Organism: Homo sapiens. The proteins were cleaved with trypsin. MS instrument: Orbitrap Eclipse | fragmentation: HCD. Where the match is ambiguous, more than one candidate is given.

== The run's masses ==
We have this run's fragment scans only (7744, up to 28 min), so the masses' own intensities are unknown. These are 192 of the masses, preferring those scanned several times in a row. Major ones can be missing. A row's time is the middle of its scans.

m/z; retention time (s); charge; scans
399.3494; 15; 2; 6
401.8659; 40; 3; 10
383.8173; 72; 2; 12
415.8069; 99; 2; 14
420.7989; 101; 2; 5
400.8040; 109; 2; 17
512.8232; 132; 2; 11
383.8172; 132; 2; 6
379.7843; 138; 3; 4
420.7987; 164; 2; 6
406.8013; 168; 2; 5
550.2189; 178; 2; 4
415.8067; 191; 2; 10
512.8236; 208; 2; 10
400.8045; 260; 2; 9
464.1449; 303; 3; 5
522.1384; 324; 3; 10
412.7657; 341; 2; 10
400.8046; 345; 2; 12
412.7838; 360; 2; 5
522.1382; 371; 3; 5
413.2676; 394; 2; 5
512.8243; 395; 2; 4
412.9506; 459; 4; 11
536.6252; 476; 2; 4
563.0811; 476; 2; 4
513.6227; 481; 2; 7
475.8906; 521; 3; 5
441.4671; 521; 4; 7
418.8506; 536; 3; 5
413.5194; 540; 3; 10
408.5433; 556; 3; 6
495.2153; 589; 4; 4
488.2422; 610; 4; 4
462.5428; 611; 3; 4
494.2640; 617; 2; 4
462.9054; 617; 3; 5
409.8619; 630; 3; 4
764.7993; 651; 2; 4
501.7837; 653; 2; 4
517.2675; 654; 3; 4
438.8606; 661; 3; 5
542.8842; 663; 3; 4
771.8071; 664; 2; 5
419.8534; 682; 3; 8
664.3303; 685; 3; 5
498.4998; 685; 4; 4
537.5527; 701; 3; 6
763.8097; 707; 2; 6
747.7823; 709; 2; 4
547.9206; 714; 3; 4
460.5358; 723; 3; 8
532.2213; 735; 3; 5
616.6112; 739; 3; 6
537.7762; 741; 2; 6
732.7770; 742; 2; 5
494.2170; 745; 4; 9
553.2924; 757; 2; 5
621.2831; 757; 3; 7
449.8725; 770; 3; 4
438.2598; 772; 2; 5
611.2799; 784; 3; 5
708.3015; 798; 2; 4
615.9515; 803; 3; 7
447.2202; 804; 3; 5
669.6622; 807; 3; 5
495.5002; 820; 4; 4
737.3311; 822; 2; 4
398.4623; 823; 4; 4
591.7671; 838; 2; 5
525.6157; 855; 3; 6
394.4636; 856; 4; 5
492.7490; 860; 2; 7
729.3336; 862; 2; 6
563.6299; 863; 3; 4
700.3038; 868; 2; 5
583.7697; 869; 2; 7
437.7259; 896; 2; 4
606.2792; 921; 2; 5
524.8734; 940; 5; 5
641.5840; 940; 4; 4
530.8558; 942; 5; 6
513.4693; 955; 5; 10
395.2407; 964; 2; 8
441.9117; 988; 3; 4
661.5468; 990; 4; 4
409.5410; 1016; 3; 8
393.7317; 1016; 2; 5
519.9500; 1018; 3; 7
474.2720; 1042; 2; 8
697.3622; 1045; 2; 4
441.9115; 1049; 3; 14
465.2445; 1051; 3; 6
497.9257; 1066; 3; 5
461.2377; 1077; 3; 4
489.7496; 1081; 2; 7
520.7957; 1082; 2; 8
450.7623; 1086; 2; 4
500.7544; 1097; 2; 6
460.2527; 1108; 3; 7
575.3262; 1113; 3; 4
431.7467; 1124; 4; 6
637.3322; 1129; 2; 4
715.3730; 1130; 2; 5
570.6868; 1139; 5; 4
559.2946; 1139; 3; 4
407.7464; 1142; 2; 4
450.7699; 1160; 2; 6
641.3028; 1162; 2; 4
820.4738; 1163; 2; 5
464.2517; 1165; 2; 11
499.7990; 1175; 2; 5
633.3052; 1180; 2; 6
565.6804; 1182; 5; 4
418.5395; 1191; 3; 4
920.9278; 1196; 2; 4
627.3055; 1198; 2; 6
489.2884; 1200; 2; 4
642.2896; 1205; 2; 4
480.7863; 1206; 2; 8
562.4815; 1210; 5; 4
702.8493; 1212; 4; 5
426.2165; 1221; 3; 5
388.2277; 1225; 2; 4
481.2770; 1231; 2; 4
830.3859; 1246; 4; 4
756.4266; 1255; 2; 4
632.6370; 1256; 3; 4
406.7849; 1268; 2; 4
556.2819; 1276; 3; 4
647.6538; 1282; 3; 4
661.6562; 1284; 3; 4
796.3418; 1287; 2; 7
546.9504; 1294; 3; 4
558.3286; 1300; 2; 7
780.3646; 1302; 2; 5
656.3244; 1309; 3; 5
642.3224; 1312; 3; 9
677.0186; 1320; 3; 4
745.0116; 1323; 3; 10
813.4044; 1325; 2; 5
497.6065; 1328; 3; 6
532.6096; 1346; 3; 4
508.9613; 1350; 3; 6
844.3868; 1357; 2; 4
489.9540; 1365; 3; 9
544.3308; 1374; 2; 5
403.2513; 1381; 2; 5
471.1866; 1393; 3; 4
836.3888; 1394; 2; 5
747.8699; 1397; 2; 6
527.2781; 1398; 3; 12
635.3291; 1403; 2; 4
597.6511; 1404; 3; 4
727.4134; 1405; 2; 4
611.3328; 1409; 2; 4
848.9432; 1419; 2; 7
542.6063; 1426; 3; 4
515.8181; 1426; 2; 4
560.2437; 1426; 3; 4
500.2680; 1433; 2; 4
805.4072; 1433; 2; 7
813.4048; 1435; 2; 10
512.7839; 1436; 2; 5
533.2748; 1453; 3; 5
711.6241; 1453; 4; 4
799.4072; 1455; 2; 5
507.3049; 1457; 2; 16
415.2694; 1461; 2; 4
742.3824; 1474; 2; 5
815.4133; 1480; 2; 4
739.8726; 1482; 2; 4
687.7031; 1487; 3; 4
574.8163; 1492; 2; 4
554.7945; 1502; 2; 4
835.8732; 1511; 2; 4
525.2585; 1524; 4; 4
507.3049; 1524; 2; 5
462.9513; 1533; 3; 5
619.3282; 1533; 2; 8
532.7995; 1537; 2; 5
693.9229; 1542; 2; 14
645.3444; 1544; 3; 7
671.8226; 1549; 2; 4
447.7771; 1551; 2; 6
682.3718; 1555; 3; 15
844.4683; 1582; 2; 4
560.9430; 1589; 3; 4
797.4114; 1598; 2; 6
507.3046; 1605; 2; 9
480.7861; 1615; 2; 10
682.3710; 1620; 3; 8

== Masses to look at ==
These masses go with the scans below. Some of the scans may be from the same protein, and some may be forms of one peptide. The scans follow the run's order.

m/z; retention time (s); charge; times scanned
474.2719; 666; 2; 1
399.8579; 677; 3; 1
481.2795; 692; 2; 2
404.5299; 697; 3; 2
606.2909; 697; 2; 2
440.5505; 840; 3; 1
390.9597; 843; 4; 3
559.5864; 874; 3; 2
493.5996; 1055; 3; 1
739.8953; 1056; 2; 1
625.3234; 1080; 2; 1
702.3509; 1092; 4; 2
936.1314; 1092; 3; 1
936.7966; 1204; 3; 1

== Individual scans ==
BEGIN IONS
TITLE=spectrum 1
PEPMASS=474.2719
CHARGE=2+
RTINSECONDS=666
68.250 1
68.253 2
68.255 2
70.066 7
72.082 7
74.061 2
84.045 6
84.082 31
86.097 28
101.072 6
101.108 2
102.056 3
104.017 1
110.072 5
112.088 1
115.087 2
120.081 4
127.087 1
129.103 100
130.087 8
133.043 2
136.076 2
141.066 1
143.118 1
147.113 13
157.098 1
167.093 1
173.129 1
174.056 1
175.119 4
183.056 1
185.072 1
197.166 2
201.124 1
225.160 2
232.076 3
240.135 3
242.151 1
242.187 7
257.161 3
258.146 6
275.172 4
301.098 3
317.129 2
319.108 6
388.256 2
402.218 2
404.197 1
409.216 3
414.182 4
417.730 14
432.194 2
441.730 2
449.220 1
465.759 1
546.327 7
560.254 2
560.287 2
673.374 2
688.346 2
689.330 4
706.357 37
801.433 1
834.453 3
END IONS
Fragment assignments:
84.05 Imm-Q-NH3
84.08 Imm-K-NH3
86.10 Imm-L/I
101.07 Imm-Q
101.11 Imm-K
129.10 y1-H2O
130.09 y1-NH3
133.04 Imm-C(cam)
147.11 y1
225.16 b2-NH3
242.19 b2
257.16 y2-H2O
258.15 y2-NH3
275.17 y2
301.10 int. C[+57.0215]AS-H2O
319.11 int. C[+57.0215]AS
388.26 y3
402.22 b3
409.22 y7-NH3++
417.73 y7++
432.19 int. C[+57.0215]ASL
465.76 p-NH3++
546.33 y5
560.29 b5
673.37 b6
688.35 y6-H2O
689.33 y6-NH3
706.36 y6
801.43 b7
834.45 y7
Interpretation: LKC[+57.0215]ASLQK
Assignment confidence: firm
Close rivals: nothing close
Source protein: Albumin (ALB, P02768)

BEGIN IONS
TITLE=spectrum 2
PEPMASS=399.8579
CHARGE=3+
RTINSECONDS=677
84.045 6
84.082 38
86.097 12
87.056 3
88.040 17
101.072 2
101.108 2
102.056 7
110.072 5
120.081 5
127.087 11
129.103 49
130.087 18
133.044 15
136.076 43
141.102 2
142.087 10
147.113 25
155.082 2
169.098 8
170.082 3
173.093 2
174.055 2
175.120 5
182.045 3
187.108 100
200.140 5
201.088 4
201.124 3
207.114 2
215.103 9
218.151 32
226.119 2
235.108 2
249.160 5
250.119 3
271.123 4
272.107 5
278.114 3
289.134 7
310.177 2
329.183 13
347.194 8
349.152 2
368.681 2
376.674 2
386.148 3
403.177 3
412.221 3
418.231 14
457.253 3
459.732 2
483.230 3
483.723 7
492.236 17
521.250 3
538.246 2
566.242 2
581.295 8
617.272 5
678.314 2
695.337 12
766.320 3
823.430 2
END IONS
Fragment assignments:
84.05 Imm-E-H2O
84.08 Imm-K-NH3
87.06 Imm-N
88.04 a1
101.11 Imm-K
102.06 Imm-E
129.10 y1-H2O
130.09 y1-NH3
133.04 Imm-C(cam)
136.08 Imm-Y
147.11 y1
173.09 int. AE-CO
187.11 a2
200.14 y2-H2O
201.09 int. AE
201.12 y2-NH3
207.11 int. YA-CO
215.10 b2
218.15 y2
235.11 int. YA
250.12 int. NY-CO
278.11 int. NY
289.13 int. C[+57.0215]K
329.18 y3-H2O
347.19 y3
349.15 int. NYA
403.18 int. C[+57.0215]KN
412.22 y7++
418.23 y4
483.23 y8-H2O++
483.72 y8-NH3++
492.24 y8++
566.24 int. C[+57.0215]KNY
581.30 y5
617.27 b5
678.31 y6-NH3
695.34 y6
823.43 y7
Interpretation: DVC[+57.0215]KNYAEAK
Assignment confidence: firm
Close rivals: nothing close
Source protein: Albumin (ALB, P02768)

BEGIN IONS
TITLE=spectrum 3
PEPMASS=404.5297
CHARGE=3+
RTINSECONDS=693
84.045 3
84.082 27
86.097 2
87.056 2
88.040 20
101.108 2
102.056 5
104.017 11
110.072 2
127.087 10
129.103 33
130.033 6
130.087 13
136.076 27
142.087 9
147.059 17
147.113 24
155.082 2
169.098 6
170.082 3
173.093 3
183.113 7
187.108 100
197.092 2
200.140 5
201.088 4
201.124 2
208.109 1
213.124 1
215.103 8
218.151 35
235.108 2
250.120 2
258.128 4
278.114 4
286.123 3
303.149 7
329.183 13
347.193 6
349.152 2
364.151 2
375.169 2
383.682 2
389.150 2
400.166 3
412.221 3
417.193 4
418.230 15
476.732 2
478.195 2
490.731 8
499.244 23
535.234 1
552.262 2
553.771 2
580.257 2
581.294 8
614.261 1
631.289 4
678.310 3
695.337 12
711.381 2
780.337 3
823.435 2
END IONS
Against scan 2, this peptide measures about 14.02 Da heavier. The peaks in common include scan 2's y1, y2, y3, y4, y5, y6, y7 and y7++. Moved by the same mass, divided by the ion's charge: scan 2's b5 to 631.29, y8++ to 499.24.
Fragment assignments:
84.05 Imm-E-H2O
84.08 Imm-K-NH3
87.06 Imm-N
88.04 a1
101.11 Imm-K
102.06 Imm-E
129.10 y1-H2O
130.09 y1-NH3
136.08 Imm-Y
147.11 y1
173.09 int. AE-CO
187.11 a2
197.09 b2-H2O
200.14 y2-H2O
201.09 int. AE
201.12 y2-NH3
215.10 b2
218.15 y2
235.11 int. YA
250.12 b4-H2O++
278.11 int. NY
303.15 int. C[+71.0371]K
329.18 y3-H2O
347.19 y3
349.15 int. NYA
364.15 int. YAE
389.15 b3
412.22 y7++
417.19 int. C[+71.0371]KN
418.23 y4
478.20 int. NYAE
490.73 y8-NH3++
499.24 y8++
580.26 int. C[+71.0371]KNY
581.29 y5
614.26 b5-NH3
631.29 b5
678.31 y6-NH3
695.34 y6
823.44 y7
Interpretation: DVC[+71.0371]KNYAEAK
Assignment confidence: good
Close rivals: nothing close
Source protein: Albumin (ALB, P02768)

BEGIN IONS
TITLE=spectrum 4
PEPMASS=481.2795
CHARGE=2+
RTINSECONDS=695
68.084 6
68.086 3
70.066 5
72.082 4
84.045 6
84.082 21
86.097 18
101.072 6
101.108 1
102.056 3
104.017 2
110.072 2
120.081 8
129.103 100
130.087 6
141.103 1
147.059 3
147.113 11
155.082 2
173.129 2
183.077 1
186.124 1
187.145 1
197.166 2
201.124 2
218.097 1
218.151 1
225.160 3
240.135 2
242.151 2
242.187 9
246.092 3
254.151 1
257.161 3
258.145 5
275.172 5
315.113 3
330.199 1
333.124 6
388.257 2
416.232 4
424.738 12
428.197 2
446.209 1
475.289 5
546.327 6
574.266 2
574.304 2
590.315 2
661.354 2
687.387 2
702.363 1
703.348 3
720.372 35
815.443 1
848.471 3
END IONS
Against scan 1, the neutral mass is about 14.02 Da heavier. Recurring here: that scan's b2, y1, y2, y3 and y5. Moved by the same mass: that scan's b3 to 416.23, b5 to 574.30, b6 to 687.39, b7 to 815.44, y6 to 720.37.
Fragment assignments:
84.05 Imm-Q-NH3
84.08 Imm-K-NH3
86.10 Imm-L/I
101.07 Imm-Q
101.11 Imm-K
129.10 y1-H2O
130.09 y1-NH3
147.11 y1
225.16 b2-NH3
242.19 b2
257.16 y2-H2O
258.15 y2-NH3
275.17 y2
315.11 int. C[+71.0371]AS-H2O
333.12 int. C[+71.0371]AS
388.26 y3
416.23 b3
424.74 y7++
446.21 int. C[+71.0371]ASL
475.29 y4
546.33 y5
574.30 b5
687.39 b6
702.36 y6-H2O
703.35 y6-NH3
720.37 y6
815.44 b7
848.47 y7
Interpretation: LKC[+71.0371]ASLQK
Assignment confidence: good
Close rivals: nothing close
Source protein: Albumin (ALB, P02768)

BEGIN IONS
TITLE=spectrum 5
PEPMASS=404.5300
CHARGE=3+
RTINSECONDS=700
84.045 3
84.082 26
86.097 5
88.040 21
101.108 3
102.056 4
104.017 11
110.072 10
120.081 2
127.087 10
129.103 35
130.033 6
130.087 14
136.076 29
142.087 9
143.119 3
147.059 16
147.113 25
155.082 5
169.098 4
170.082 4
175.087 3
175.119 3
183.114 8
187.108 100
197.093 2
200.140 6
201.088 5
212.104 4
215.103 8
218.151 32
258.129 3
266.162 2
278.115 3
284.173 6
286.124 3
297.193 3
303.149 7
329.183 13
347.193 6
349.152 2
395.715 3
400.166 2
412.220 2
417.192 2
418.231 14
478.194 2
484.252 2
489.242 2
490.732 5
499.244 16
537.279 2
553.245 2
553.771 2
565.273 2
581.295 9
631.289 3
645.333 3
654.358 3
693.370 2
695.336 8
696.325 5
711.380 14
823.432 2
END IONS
Same precursor as scan 3 and at about the same time. Shared peaks include scan 3's y2, y3, y4, y5, y6, y7, y7++ and y8++.
Fragment assignments:
84.05 Imm-E-H2O
84.08 Imm-K-NH3
88.04 a1
101.11 Imm-K
102.06 Imm-E
129.10 y1-H2O
130.09 y1-NH3
136.08 Imm-Y
147.11 y1
187.11 a2
197.09 b2-H2O
200.14 y2-H2O
201.09 int. AE
215.10 b2
218.15 y2
278.12 int. NY
303.15 int. C[+71.0371]K
329.18 y3-H2O
347.19 y3
349.15 int. NYA
412.22 y7++
417.19 int. C[+71.0371]KN
418.23 y4
478.19 int. NYAE
490.73 y8-NH3++
499.24 y8++
581.30 y5
631.29 b5
695.34 y6
823.43 y7
Interpretation: DVC[+71.0371]KNYAEAK
Assignment confidence: good
Close rivals: nothing close
Source protein: Albumin (ALB, P02768)

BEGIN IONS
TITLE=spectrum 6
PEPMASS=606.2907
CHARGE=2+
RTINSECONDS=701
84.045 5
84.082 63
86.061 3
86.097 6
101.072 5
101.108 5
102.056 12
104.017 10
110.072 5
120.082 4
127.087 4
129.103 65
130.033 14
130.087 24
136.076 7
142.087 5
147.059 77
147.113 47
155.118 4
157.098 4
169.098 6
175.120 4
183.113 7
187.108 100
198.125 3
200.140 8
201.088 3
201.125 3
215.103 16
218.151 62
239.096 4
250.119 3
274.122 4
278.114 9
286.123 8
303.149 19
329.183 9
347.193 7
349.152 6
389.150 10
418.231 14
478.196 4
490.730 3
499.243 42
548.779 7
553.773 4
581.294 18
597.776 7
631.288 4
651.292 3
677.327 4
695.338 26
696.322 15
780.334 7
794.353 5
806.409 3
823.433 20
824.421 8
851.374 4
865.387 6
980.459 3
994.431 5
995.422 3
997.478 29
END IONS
Same neutral mass as scan 3, at another charge and at about the same time. Recurring here: scan 3's y1, y2, y3, y4, y5, y6, y7 and y8++.
Fragment assignments:
84.05 Imm-E-H2O
84.08 Imm-K-NH3
101.11 Imm-K
102.06 Imm-E
129.10 y1-H2O
130.09 y1-NH3
136.08 Imm-Y
147.11 y1
187.11 a2
200.14 y2-H2O
201.09 int. AE
201.13 y2-NH3
215.10 b2
218.15 y2
250.12 int. NY-CO
274.12 int. VC[+71.0371]
278.11 int. NY
303.15 int. C[+71.0371]K
329.18 y3-H2O
347.19 y3
349.15 int. NYA
389.15 b3
418.23 y4
478.20 int. NYAE
490.73 y8-NH3++
499.24 y8++
548.78 y9++
581.29 y5
597.78 p-NH3++
631.29 b5
677.33 y6-H2O
695.34 y6
794.35 b6
806.41 y7-NH3
823.43 y7
865.39 b7
980.46 y8-NH3
994.43 b8
997.48 y8
Interpretation: DVC[+71.0371]KNYAEAK
Assignment confidence: good
Close rivals: nothing close
Source protein: Albumin (ALB, P02768)

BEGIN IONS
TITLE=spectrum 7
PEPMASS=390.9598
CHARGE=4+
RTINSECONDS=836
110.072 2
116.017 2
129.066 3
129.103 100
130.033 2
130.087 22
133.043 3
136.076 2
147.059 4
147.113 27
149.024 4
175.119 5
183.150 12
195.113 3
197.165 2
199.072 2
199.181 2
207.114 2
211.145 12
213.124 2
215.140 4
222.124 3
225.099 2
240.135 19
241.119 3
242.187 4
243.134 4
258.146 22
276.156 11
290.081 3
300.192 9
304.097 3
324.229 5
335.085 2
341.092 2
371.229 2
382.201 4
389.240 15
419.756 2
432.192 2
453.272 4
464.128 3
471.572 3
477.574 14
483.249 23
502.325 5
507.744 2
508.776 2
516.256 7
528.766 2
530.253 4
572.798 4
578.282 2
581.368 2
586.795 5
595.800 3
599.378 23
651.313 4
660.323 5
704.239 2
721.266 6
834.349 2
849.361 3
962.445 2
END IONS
Fragment assignments:
129.10 y1-H2O
130.09 y1-NH3
133.04 Imm-C(cam)
147.11 y1
183.15 int. PL-CO
211.15 int. PL
215.14 int. LE-CO
242.19 b2
243.13 int. LE
258.15 y2-H2O
276.16 y2
290.08 int. C[+57.0215]E
300.19 y5++
304.10 int. EC[+71.0371]
324.23 int. PLL
335.09 int. C[+71.0371]C[+57.0215]
371.23 b3
389.24 y3
419.76 y7-H2O++
432.19 int. KEC[+71.0371]
453.27 int. PLLE
464.13 int. EC[+71.0371]C[+57.0215]
483.25 y11+++
502.33 y4
508.78 y8++
530.25 b8++
578.28 b9-NH3++
581.37 y5-H2O
586.80 b9++
595.80 y9++
599.38 y5
651.31 y10-H2O++
660.32 y10++
834.35 b6
962.45 b7
Interpretation: LKEC[+71.0371]C[+57.0215]EKPLLEK
Assignment confidence: good
Close rivals: nothing close
Source protein: Albumin (ALB, P02768)

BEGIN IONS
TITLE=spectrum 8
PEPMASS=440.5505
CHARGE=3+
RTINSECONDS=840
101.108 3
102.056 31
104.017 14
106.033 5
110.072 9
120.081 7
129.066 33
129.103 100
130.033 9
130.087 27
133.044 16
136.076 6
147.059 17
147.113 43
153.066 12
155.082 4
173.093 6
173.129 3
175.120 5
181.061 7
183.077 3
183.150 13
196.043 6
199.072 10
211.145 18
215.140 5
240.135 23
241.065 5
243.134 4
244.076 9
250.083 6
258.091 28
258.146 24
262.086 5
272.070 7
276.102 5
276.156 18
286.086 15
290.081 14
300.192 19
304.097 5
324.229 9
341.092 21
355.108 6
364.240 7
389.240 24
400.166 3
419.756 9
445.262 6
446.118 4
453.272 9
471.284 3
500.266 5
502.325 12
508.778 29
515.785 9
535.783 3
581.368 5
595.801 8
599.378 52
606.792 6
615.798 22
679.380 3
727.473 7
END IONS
Relative to scan 7, the neutral mass is about 241.18 Da lighter. Recurring here: that scan's y1, y2, y3, y4, y5, y5++ and y9++.
Fragment assignments:
101.11 Imm-K
102.06 a1
129.10 y1-H2O
130.09 y1-NH3
133.04 Imm-C(cam)
147.11 y1
258.15 y2-H2O
262.09 a2
272.07 b2-H2O
276.16 y2
290.08 b2
300.19 y5++
324.23 int. PLL
364.24 y6++
389.24 y3
419.76 y7-H2O++
446.12 b3-H2O
453.27 int. PLLE
502.33 y4
515.79 y8++
581.37 y5-H2O
595.80 y9++
599.38 y5
727.47 y6
Interpretation: EC[+57.0215]C[+71.0371]EKPLLEK
Assignment confidence: fair
Close rivals: nothing close
Source protein: Albumin (ALB, P02768), if the peptide is right

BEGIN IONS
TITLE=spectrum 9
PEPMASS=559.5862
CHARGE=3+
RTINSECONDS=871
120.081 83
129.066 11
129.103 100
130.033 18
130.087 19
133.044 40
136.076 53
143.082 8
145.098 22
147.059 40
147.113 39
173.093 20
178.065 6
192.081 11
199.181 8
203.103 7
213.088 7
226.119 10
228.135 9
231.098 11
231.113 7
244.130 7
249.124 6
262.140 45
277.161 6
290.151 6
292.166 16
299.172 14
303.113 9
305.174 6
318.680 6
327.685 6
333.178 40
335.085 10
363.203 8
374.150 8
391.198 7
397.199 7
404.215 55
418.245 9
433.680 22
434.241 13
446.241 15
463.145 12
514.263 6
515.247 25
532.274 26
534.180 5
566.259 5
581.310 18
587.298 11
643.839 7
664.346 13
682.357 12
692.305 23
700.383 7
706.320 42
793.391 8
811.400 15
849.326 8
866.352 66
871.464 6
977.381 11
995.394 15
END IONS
Fragment assignments:
120.08 Imm-F
129.10 y1-H2O
130.09 y1-NH3
133.04 Imm-C(cam)
136.08 Imm-Y
143.08 int. AA
147.11 y1
203.10 int. TE-CO
213.09 int. TE-H2O
231.10 int. TE
231.11 int. FT-H2O
244.13 y2-H2O
249.12 int. FT
262.14 y2
290.15 int. AAF
292.17 b2
303.11 int. C[+71.0371]Q
333.18 y3
335.09 int. C[+57.0215]C[+71.0371]
363.20 b3
374.15 int. C[+71.0371]QA
391.20 int. AAFT
397.20 b7-H2O++
404.22 y4
418.25 int. KAAF
433.68 y7++
434.24 b4
463.15 int. C[+57.0215]C[+71.0371]Q
514.26 y5-H2O
515.25 y5-NH3
532.27 y5
534.18 int. C[+57.0215]C[+71.0371]QA
581.31 b5
664.35 b6-H2O
682.36 b6
706.32 y6
793.39 b7-H2O
811.40 b7
849.33 y7-NH3
866.35 y7
977.38 y8-H2O
995.39 y8
Interpretation: YKAAFTEC[+57.0215]C[+71.0371]QAADK
Assignment confidence: good
Close rivals: nothing close
Source protein: Albumin (ALB, P02768)

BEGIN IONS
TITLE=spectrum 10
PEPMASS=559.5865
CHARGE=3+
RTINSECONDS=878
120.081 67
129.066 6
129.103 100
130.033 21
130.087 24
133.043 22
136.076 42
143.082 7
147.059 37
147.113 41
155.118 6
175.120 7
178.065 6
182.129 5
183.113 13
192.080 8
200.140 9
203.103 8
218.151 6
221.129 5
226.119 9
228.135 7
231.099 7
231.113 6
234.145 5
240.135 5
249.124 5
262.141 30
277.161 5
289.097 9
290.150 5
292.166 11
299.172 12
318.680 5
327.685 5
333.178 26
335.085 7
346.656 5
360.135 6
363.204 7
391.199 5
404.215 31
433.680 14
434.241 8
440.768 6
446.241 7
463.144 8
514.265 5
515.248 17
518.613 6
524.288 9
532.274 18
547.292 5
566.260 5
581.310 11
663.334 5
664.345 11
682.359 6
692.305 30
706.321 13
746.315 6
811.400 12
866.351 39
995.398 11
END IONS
Same precursor as scan 9 and at about the same time. A modification may sit on another residue here, which would move the fragments between the two sites. The peaks in common include scan 9's y1, y2, y3, y4, y5, y7, y7++ and y8.
Fragment assignments:
120.08 Imm-F
129.10 y1-H2O
130.09 y1-NH3
133.04 Imm-C(cam)
136.08 Imm-Y
143.08 int. AA
147.11 y1
200.14 int. KA
203.10 int. TE-CO
221.13 int. FT-CO
231.10 int. TE
231.11 int. FT-H2O
249.12 int. FT
262.14 y2
289.10 int. C[+57.0215]Q
290.15 int. AAF
292.17 b2
333.18 y3
335.09 int. C[+71.0371]C[+57.0215]
346.66 y6++
360.14 int. C[+57.0215]QA
363.20 b3
391.20 int. AAFT
404.22 y4
433.68 y7++
434.24 b4
463.14 int. C[+71.0371]C[+57.0215]Q
514.27 y5-H2O
515.25 y5-NH3
532.27 y5
581.31 b5
664.35 b6-H2O
682.36 b6
692.31 y6
811.40 b7
866.35 y7
995.40 y8
Interpretation: YKAAFTEC[+71.0371]C[+57.0215]QAADK
Assignment confidence: good
Close rivals: nothing close
Source protein: Albumin (ALB, P02768)

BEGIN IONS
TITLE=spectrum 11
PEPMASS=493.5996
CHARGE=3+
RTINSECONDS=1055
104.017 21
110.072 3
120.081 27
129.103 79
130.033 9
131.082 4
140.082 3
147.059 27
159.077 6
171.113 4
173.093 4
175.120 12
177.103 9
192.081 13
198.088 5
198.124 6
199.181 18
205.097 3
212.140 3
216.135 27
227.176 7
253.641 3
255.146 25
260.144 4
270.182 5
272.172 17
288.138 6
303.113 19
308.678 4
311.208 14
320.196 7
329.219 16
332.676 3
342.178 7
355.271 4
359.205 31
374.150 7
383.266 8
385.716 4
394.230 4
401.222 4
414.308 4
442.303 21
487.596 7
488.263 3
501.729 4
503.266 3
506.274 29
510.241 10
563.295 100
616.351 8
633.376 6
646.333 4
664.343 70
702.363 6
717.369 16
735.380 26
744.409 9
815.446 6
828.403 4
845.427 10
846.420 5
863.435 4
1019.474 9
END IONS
Fragment assignments:
120.08 Imm-F
131.08 int. TG-CO
159.08 int. TG
173.09 int. AT
175.12 y1
177.10 int. GF-CO
198.12 b2-H2O
199.18 int. LI-CO
205.10 int. GF
216.14 b2
227.18 int. LI
253.64 y4++
255.15 y2-NH3
260.14 int. IC[+71.0371]-CO
272.17 y2
288.14 int. IC[+71.0371]
303.11 int. C[+71.0371]Q
308.68 b5++
311.21 b3-H2O
329.22 b3
332.68 y6++
342.18 y3-NH3
355.27 int. KLI
359.21 y3
374.15 int. C[+71.0371]QA
401.22 int. LIC[+71.0371]
414.31 a4
442.30 b4
487.60 p-H2O+++
488.26 y4-H2O
506.27 y4
510.24 y9-H2O++
563.30 y5
616.35 b5
646.33 y6-H2O
664.34 y6
717.37 y7-H2O
735.38 y7
744.41 b6
815.45 b7
845.43 y8-H2O
846.42 y8-NH3
863.44 y8
1019.47 y9-H2O
Interpretation: SKLIC[+71.0371]QATGFSPR
Assignment confidence: good
Close rivals: nothing close
Source protein: Immunoglobulin heavy constant mu (IGHM, P01871) (or a close relative)

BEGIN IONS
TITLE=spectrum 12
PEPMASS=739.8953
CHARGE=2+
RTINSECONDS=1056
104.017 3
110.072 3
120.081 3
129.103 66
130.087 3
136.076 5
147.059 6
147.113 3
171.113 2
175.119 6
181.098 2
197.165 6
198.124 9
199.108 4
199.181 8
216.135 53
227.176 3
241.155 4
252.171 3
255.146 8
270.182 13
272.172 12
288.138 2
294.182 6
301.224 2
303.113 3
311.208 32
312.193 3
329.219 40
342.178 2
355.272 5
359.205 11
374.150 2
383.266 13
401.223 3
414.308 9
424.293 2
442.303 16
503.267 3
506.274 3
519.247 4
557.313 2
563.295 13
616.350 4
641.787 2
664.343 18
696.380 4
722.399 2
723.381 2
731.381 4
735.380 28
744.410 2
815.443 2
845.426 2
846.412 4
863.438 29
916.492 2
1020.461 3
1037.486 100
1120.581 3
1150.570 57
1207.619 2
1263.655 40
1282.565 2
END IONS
The same neutral mass as scan 11, at another charge and at about the same time. Shared peaks include scan 11's y1, y2, y3, y4, y5, y6, y7 and y8.
Fragment assignments:
120.08 Imm-F
175.12 y1
198.12 b2-H2O
199.11 b2-NH3
199.18 int. LI-CO
216.14 b2
227.18 int. LI
255.15 y2-NH3
272.17 y2
288.14 int. IC[+71.0371]
301.22 a3
303.11 int. C[+71.0371]Q
311.21 b3-H2O
312.19 b3-NH3
329.22 b3
342.18 y3-NH3
355.27 int. KLI
359.21 y3
374.15 int. C[+71.0371]QA
401.22 int. LIC[+71.0371]
414.31 a4
424.29 b4-H2O
442.30 b4
506.27 y4
519.25 y9++
563.30 y5
616.35 b5
664.34 y6
696.38 y12++
731.38 p-NH3++
735.38 y7
744.41 b6
815.44 b7
845.43 y8-H2O
846.41 y8-NH3
863.44 y8
916.49 b8
1020.46 y9-NH3
1037.49 y9
1120.58 b10
1150.57 y10
1207.62 b11
1263.66 y11
Interpretation: SKLIC[+71.0371]QATGFSPR
Assignment confidence: good
Close rivals: nothing close
Source protein: Immunoglobulin heavy constant mu (IGHM, P01871) (or a close relative)

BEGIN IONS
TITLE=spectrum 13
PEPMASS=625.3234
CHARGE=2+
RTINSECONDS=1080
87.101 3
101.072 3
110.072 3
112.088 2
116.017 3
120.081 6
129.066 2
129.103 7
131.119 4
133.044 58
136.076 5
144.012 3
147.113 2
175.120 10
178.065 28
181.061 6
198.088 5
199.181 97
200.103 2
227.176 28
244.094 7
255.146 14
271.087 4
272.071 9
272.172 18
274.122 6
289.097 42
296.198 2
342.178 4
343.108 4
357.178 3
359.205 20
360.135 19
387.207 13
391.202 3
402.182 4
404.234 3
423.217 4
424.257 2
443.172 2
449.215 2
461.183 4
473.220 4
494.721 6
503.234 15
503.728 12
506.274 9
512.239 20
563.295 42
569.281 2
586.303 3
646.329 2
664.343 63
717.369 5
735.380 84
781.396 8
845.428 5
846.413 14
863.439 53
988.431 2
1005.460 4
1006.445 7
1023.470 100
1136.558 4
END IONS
Against scan 12, the neutral mass is about 229.14 Da lighter. The peaks in common include scan 12's y1, y2, y3, y4, y5, y6, y7 and y8. Shifted by that mass: that scan's b5 to 387.21 (b3 here), b7 to 586.30 (b5 here).
Fragment assignments:
101.07 Imm-Q
112.09 Imm-R-NH3
120.08 Imm-F
133.04 Imm-C(cam)
175.12 y1
199.18 a2
200.10 int. QA
227.18 b2
255.15 y2-NH3
272.17 y2
274.12 int. IC[+57.0215]
289.10 int. C[+57.0215]Q
342.18 y3-NH3
359.21 y3
360.14 int. C[+57.0215]QA
387.21 b3
402.18 int. IC[+57.0215]Q
423.22 y8-H2O++
461.18 int. C[+57.0215]QAT
473.22 int. IC[+57.0215]QA
503.23 y9-H2O++
503.73 y9-NH3++
506.27 y4
512.24 y9++
563.30 y5
569.28 b5-NH3
586.30 b5
646.33 y6-H2O
664.34 y6
717.37 y7-H2O
735.38 y7
845.43 y8-H2O
846.41 y8-NH3
863.44 y8
1005.46 y9-H2O
1006.45 y9-NH3
1023.47 y9
1136.56 y10
Interpretation: LIC[+57.0215]QATGFSPR
Assignment confidence: firm
Close rivals: nothing close
Source protein: Immunoglobulin heavy constant mu (IGHM, P01871) (or a close relative)

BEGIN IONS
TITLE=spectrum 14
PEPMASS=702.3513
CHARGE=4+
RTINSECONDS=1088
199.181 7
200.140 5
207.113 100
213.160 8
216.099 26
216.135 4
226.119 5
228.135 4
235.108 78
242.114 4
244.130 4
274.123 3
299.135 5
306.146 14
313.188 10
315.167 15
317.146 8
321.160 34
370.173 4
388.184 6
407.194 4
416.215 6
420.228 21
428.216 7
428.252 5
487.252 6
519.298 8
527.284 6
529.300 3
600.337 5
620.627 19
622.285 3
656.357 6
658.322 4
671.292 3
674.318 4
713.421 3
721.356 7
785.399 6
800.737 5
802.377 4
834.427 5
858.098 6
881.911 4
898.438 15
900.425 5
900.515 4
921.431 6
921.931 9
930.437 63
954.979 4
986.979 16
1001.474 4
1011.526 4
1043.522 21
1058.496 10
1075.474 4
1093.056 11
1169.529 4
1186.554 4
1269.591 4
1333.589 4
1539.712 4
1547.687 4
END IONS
Fragment assignments:
200.14 int. QV-CO
207.11 a2
213.16 int. VL
216.10 int. SQ
216.14 int. SK
228.14 int. QV
235.11 b2
244.13 int. KD
274.12 int. VC[+71.0371]
299.14 int. TSQ-H2O
306.15 b3
313.19 int. PSK
315.17 int. SQV
317.15 int. TSQ
321.16 y2
388.18 int. ATSQ
407.19 b4
416.22 int. TSQV
420.23 y3
428.22 int. PSKD
428.25 int. SQVL
519.30 y4
527.28 int. PSKDV
620.63 y16+++
622.29 b6
656.36 y5
658.32 y17+++
674.32 int. PSKDVM[+15.9949]
721.36 b7
785.40 y6
800.74 y21+++
858.10 y23+++
881.91 y15++
898.44 y16-CH4SO++
900.43 y7
921.43 y16-H2O++
921.93 y16-NH3++
930.44 y16++
954.98 y17-CH4SO++
986.98 y17++
1001.47 y8
1011.53 y18-CH4SO++
1043.52 y18++
1058.50 y9
1093.06 y19++
1169.53 y10-NH3
1186.55 y10
1269.59 y11-CH4SO
1333.59 y11
1547.69 y13
Interpretation: YAATSQVLLPSKDVM[+15.9949]QGTDEHVVC[+71.0371]K
Assignment confidence: fair
Close rivals: nothing close
Source protein: Immunoglobulin heavy constant mu (IGHM, P01871), if the peptide is right

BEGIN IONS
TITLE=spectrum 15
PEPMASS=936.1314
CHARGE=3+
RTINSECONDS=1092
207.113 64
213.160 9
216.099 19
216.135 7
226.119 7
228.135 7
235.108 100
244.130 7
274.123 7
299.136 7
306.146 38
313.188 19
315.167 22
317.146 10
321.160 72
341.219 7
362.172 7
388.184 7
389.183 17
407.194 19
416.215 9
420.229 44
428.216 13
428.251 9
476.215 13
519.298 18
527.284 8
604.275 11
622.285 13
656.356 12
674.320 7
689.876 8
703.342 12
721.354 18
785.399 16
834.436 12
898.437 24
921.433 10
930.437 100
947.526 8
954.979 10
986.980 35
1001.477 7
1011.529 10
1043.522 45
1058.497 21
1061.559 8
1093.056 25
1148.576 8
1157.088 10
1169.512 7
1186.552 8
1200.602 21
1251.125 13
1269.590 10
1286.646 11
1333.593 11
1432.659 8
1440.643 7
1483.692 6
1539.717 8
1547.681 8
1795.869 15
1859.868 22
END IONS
Fragment assignments:
207.11 a2
213.16 int. VL
216.10 int. SQ
216.14 int. SK
228.14 int. QV
235.11 b2
244.13 int. KD
274.12 int. VC[+71.0371]
299.14 int. TSQ-H2O
306.15 b3
313.19 int. PSK
315.17 int. SQV
317.15 int. TSQ
321.16 y2
341.22 int. QVL
388.18 int. ATSQ
389.18 b4-H2O
407.19 b4
416.22 int. TSQV
420.23 y3
428.22 int. PSKD
428.25 int. SQVL
476.22 b5-H2O
519.30 y4
527.28 int. PSKDV
604.28 b6-H2O
622.29 b6
656.36 y5
674.32 int. PSKDVM[+15.9949]
703.34 b7-H2O
721.35 b7
785.40 y6
834.44 b8
898.44 y16-CH4SO++
921.43 y16-H2O++
930.44 y16++
947.53 b9
954.98 y17-CH4SO++
986.98 y17++
1001.48 y8
1011.53 y18-CH4SO++
1043.52 y18++
1058.50 y9
1093.06 y19++
1148.58 y20-NH3++
1157.09 y20++
1186.55 y10
1200.60 y21++
1251.13 y22++
1269.59 y11-CH4SO
1286.65 y23++
1333.59 y11
1432.66 y12
1483.69 y13-CH4SO
1547.68 y13
1795.87 y16-CH4SO
1859.87 y16
Interpretation: YAATSQVLLPSKDVM[+15.9949]QGTDEHVVC[+71.0371]K
Assignment confidence: fair
Close rivals: nothing close
Source protein: Immunoglobulin heavy constant mu (IGHM, P01871), if the peptide is right

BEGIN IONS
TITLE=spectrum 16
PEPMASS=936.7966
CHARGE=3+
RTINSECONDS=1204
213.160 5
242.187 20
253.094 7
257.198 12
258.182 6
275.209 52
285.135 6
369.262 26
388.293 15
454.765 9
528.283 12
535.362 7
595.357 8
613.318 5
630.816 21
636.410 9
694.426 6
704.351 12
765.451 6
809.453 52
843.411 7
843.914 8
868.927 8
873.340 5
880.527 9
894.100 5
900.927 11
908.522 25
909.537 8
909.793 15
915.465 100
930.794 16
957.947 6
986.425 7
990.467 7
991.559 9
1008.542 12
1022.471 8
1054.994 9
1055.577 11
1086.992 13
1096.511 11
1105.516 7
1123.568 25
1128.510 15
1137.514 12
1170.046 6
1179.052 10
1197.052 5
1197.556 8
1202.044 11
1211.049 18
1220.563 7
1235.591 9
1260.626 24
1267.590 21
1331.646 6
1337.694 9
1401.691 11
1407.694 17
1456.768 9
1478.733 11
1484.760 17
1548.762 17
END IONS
Fragment assignments:
213.16 b2
242.19 int. LK
253.09 int. HD
257.20 y2-H2O
258.18 y2-NH3
275.21 y2
285.14 int. FH
369.26 b3
388.29 y3
454.77 b8++
528.28 b9++
535.36 y4
595.36 b5
630.82 y10++
636.41 y5
694.43 b6
704.35 y11++
765.45 y6
809.45 b7
843.41 b14++
843.91 b14++ isotope
880.53 a8
900.93 b15++
908.52 b8
915.47 p-CH4SO+++
930.79 p-H2O+++
957.95 b16++
991.56 b9-CH4SO
1008.54 y8
1022.47 b17++
1086.99 b18++
1123.57 y9
1128.51 b19-H2O++
1137.51 b19++
1202.04 b20-H2O++
1211.05 b20++
1220.56 y20++
1260.63 y10
1267.59 b21++
1331.65 b22++
1337.69 b12-CH4SO
1401.69 b12
1407.69 y11
1478.73 y12
1484.76 b13-CH4SO
1548.76 b13
Interpretation: LVRPEVDVM[+15.9949]C[+71.0371]TAFHDNEETFLKK
Assignment confidence: fair
Close rivals: nothing close
Source protein: Albumin (ALB, P02768), if the peptide is right

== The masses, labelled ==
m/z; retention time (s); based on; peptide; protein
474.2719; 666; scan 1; LKC[+57.0215]ASLQK; ALB
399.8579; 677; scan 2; DVC[+57.0215]KNYAEAK; ALB
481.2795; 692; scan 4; LKC[+71.0371]ASLQK; ALB
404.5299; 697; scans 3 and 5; DVC[+71.0371]KNYAEAK; ALB
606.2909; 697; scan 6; DVC[+71.0371]KNYAEAK; ALB
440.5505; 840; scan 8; EC[+57.0215]C[+71.0371]EKPLLEK (uncertain); ALB, if the peptide is right
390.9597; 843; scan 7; LKEC[+71.0371]C[+57.0215]EKPLLEK; ALB
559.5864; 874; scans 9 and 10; YKAAFTEC[+71.0371]C[+57.0215]QAADK; ALB
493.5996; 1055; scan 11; SKLIC[+71.0371]QATGFSPR; IGHM (or a close relative)
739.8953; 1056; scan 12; SKLIC[+71.0371]QATGFSPR; IGHM (or a close relative)
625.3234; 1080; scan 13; LIC[+57.0215]QATGFSPR; IGHM (or a close relative)
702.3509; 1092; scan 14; YAATSQVLLPSKDVM[+15.9949]QGTDEHVVC[+71.0371]K (uncertain); IGHM, if the peptide is right
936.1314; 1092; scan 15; YAATSQVLLPSKDVM[+15.9949]QGTDEHVVC[+71.0371]K (uncertain); IGHM, if the peptide is right
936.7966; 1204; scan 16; LVRPEVDVM[+15.9949]C[+71.0371]TAFHDNEETFLKK (uncertain); ALB, if the peptide is right

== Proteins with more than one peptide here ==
- Scans 1, 2, 3, 4, 5, 6, 7, 9 and 10: 4 peptides of Albumin (ALB, P02768). These scans cover residues 185-198, 222-229, 299-310 and 338-347 of its 609 residues. Scans 8 and 16 may belong here too.
- Scans 11, 12 and 13: 2 peptides of Immunoglobulin heavy constant mu (IGHM, P01871). These scans cover residues 130-142 of its 474 residues. Each could also come from a close relative. Scans 14 and 15 may belong here too.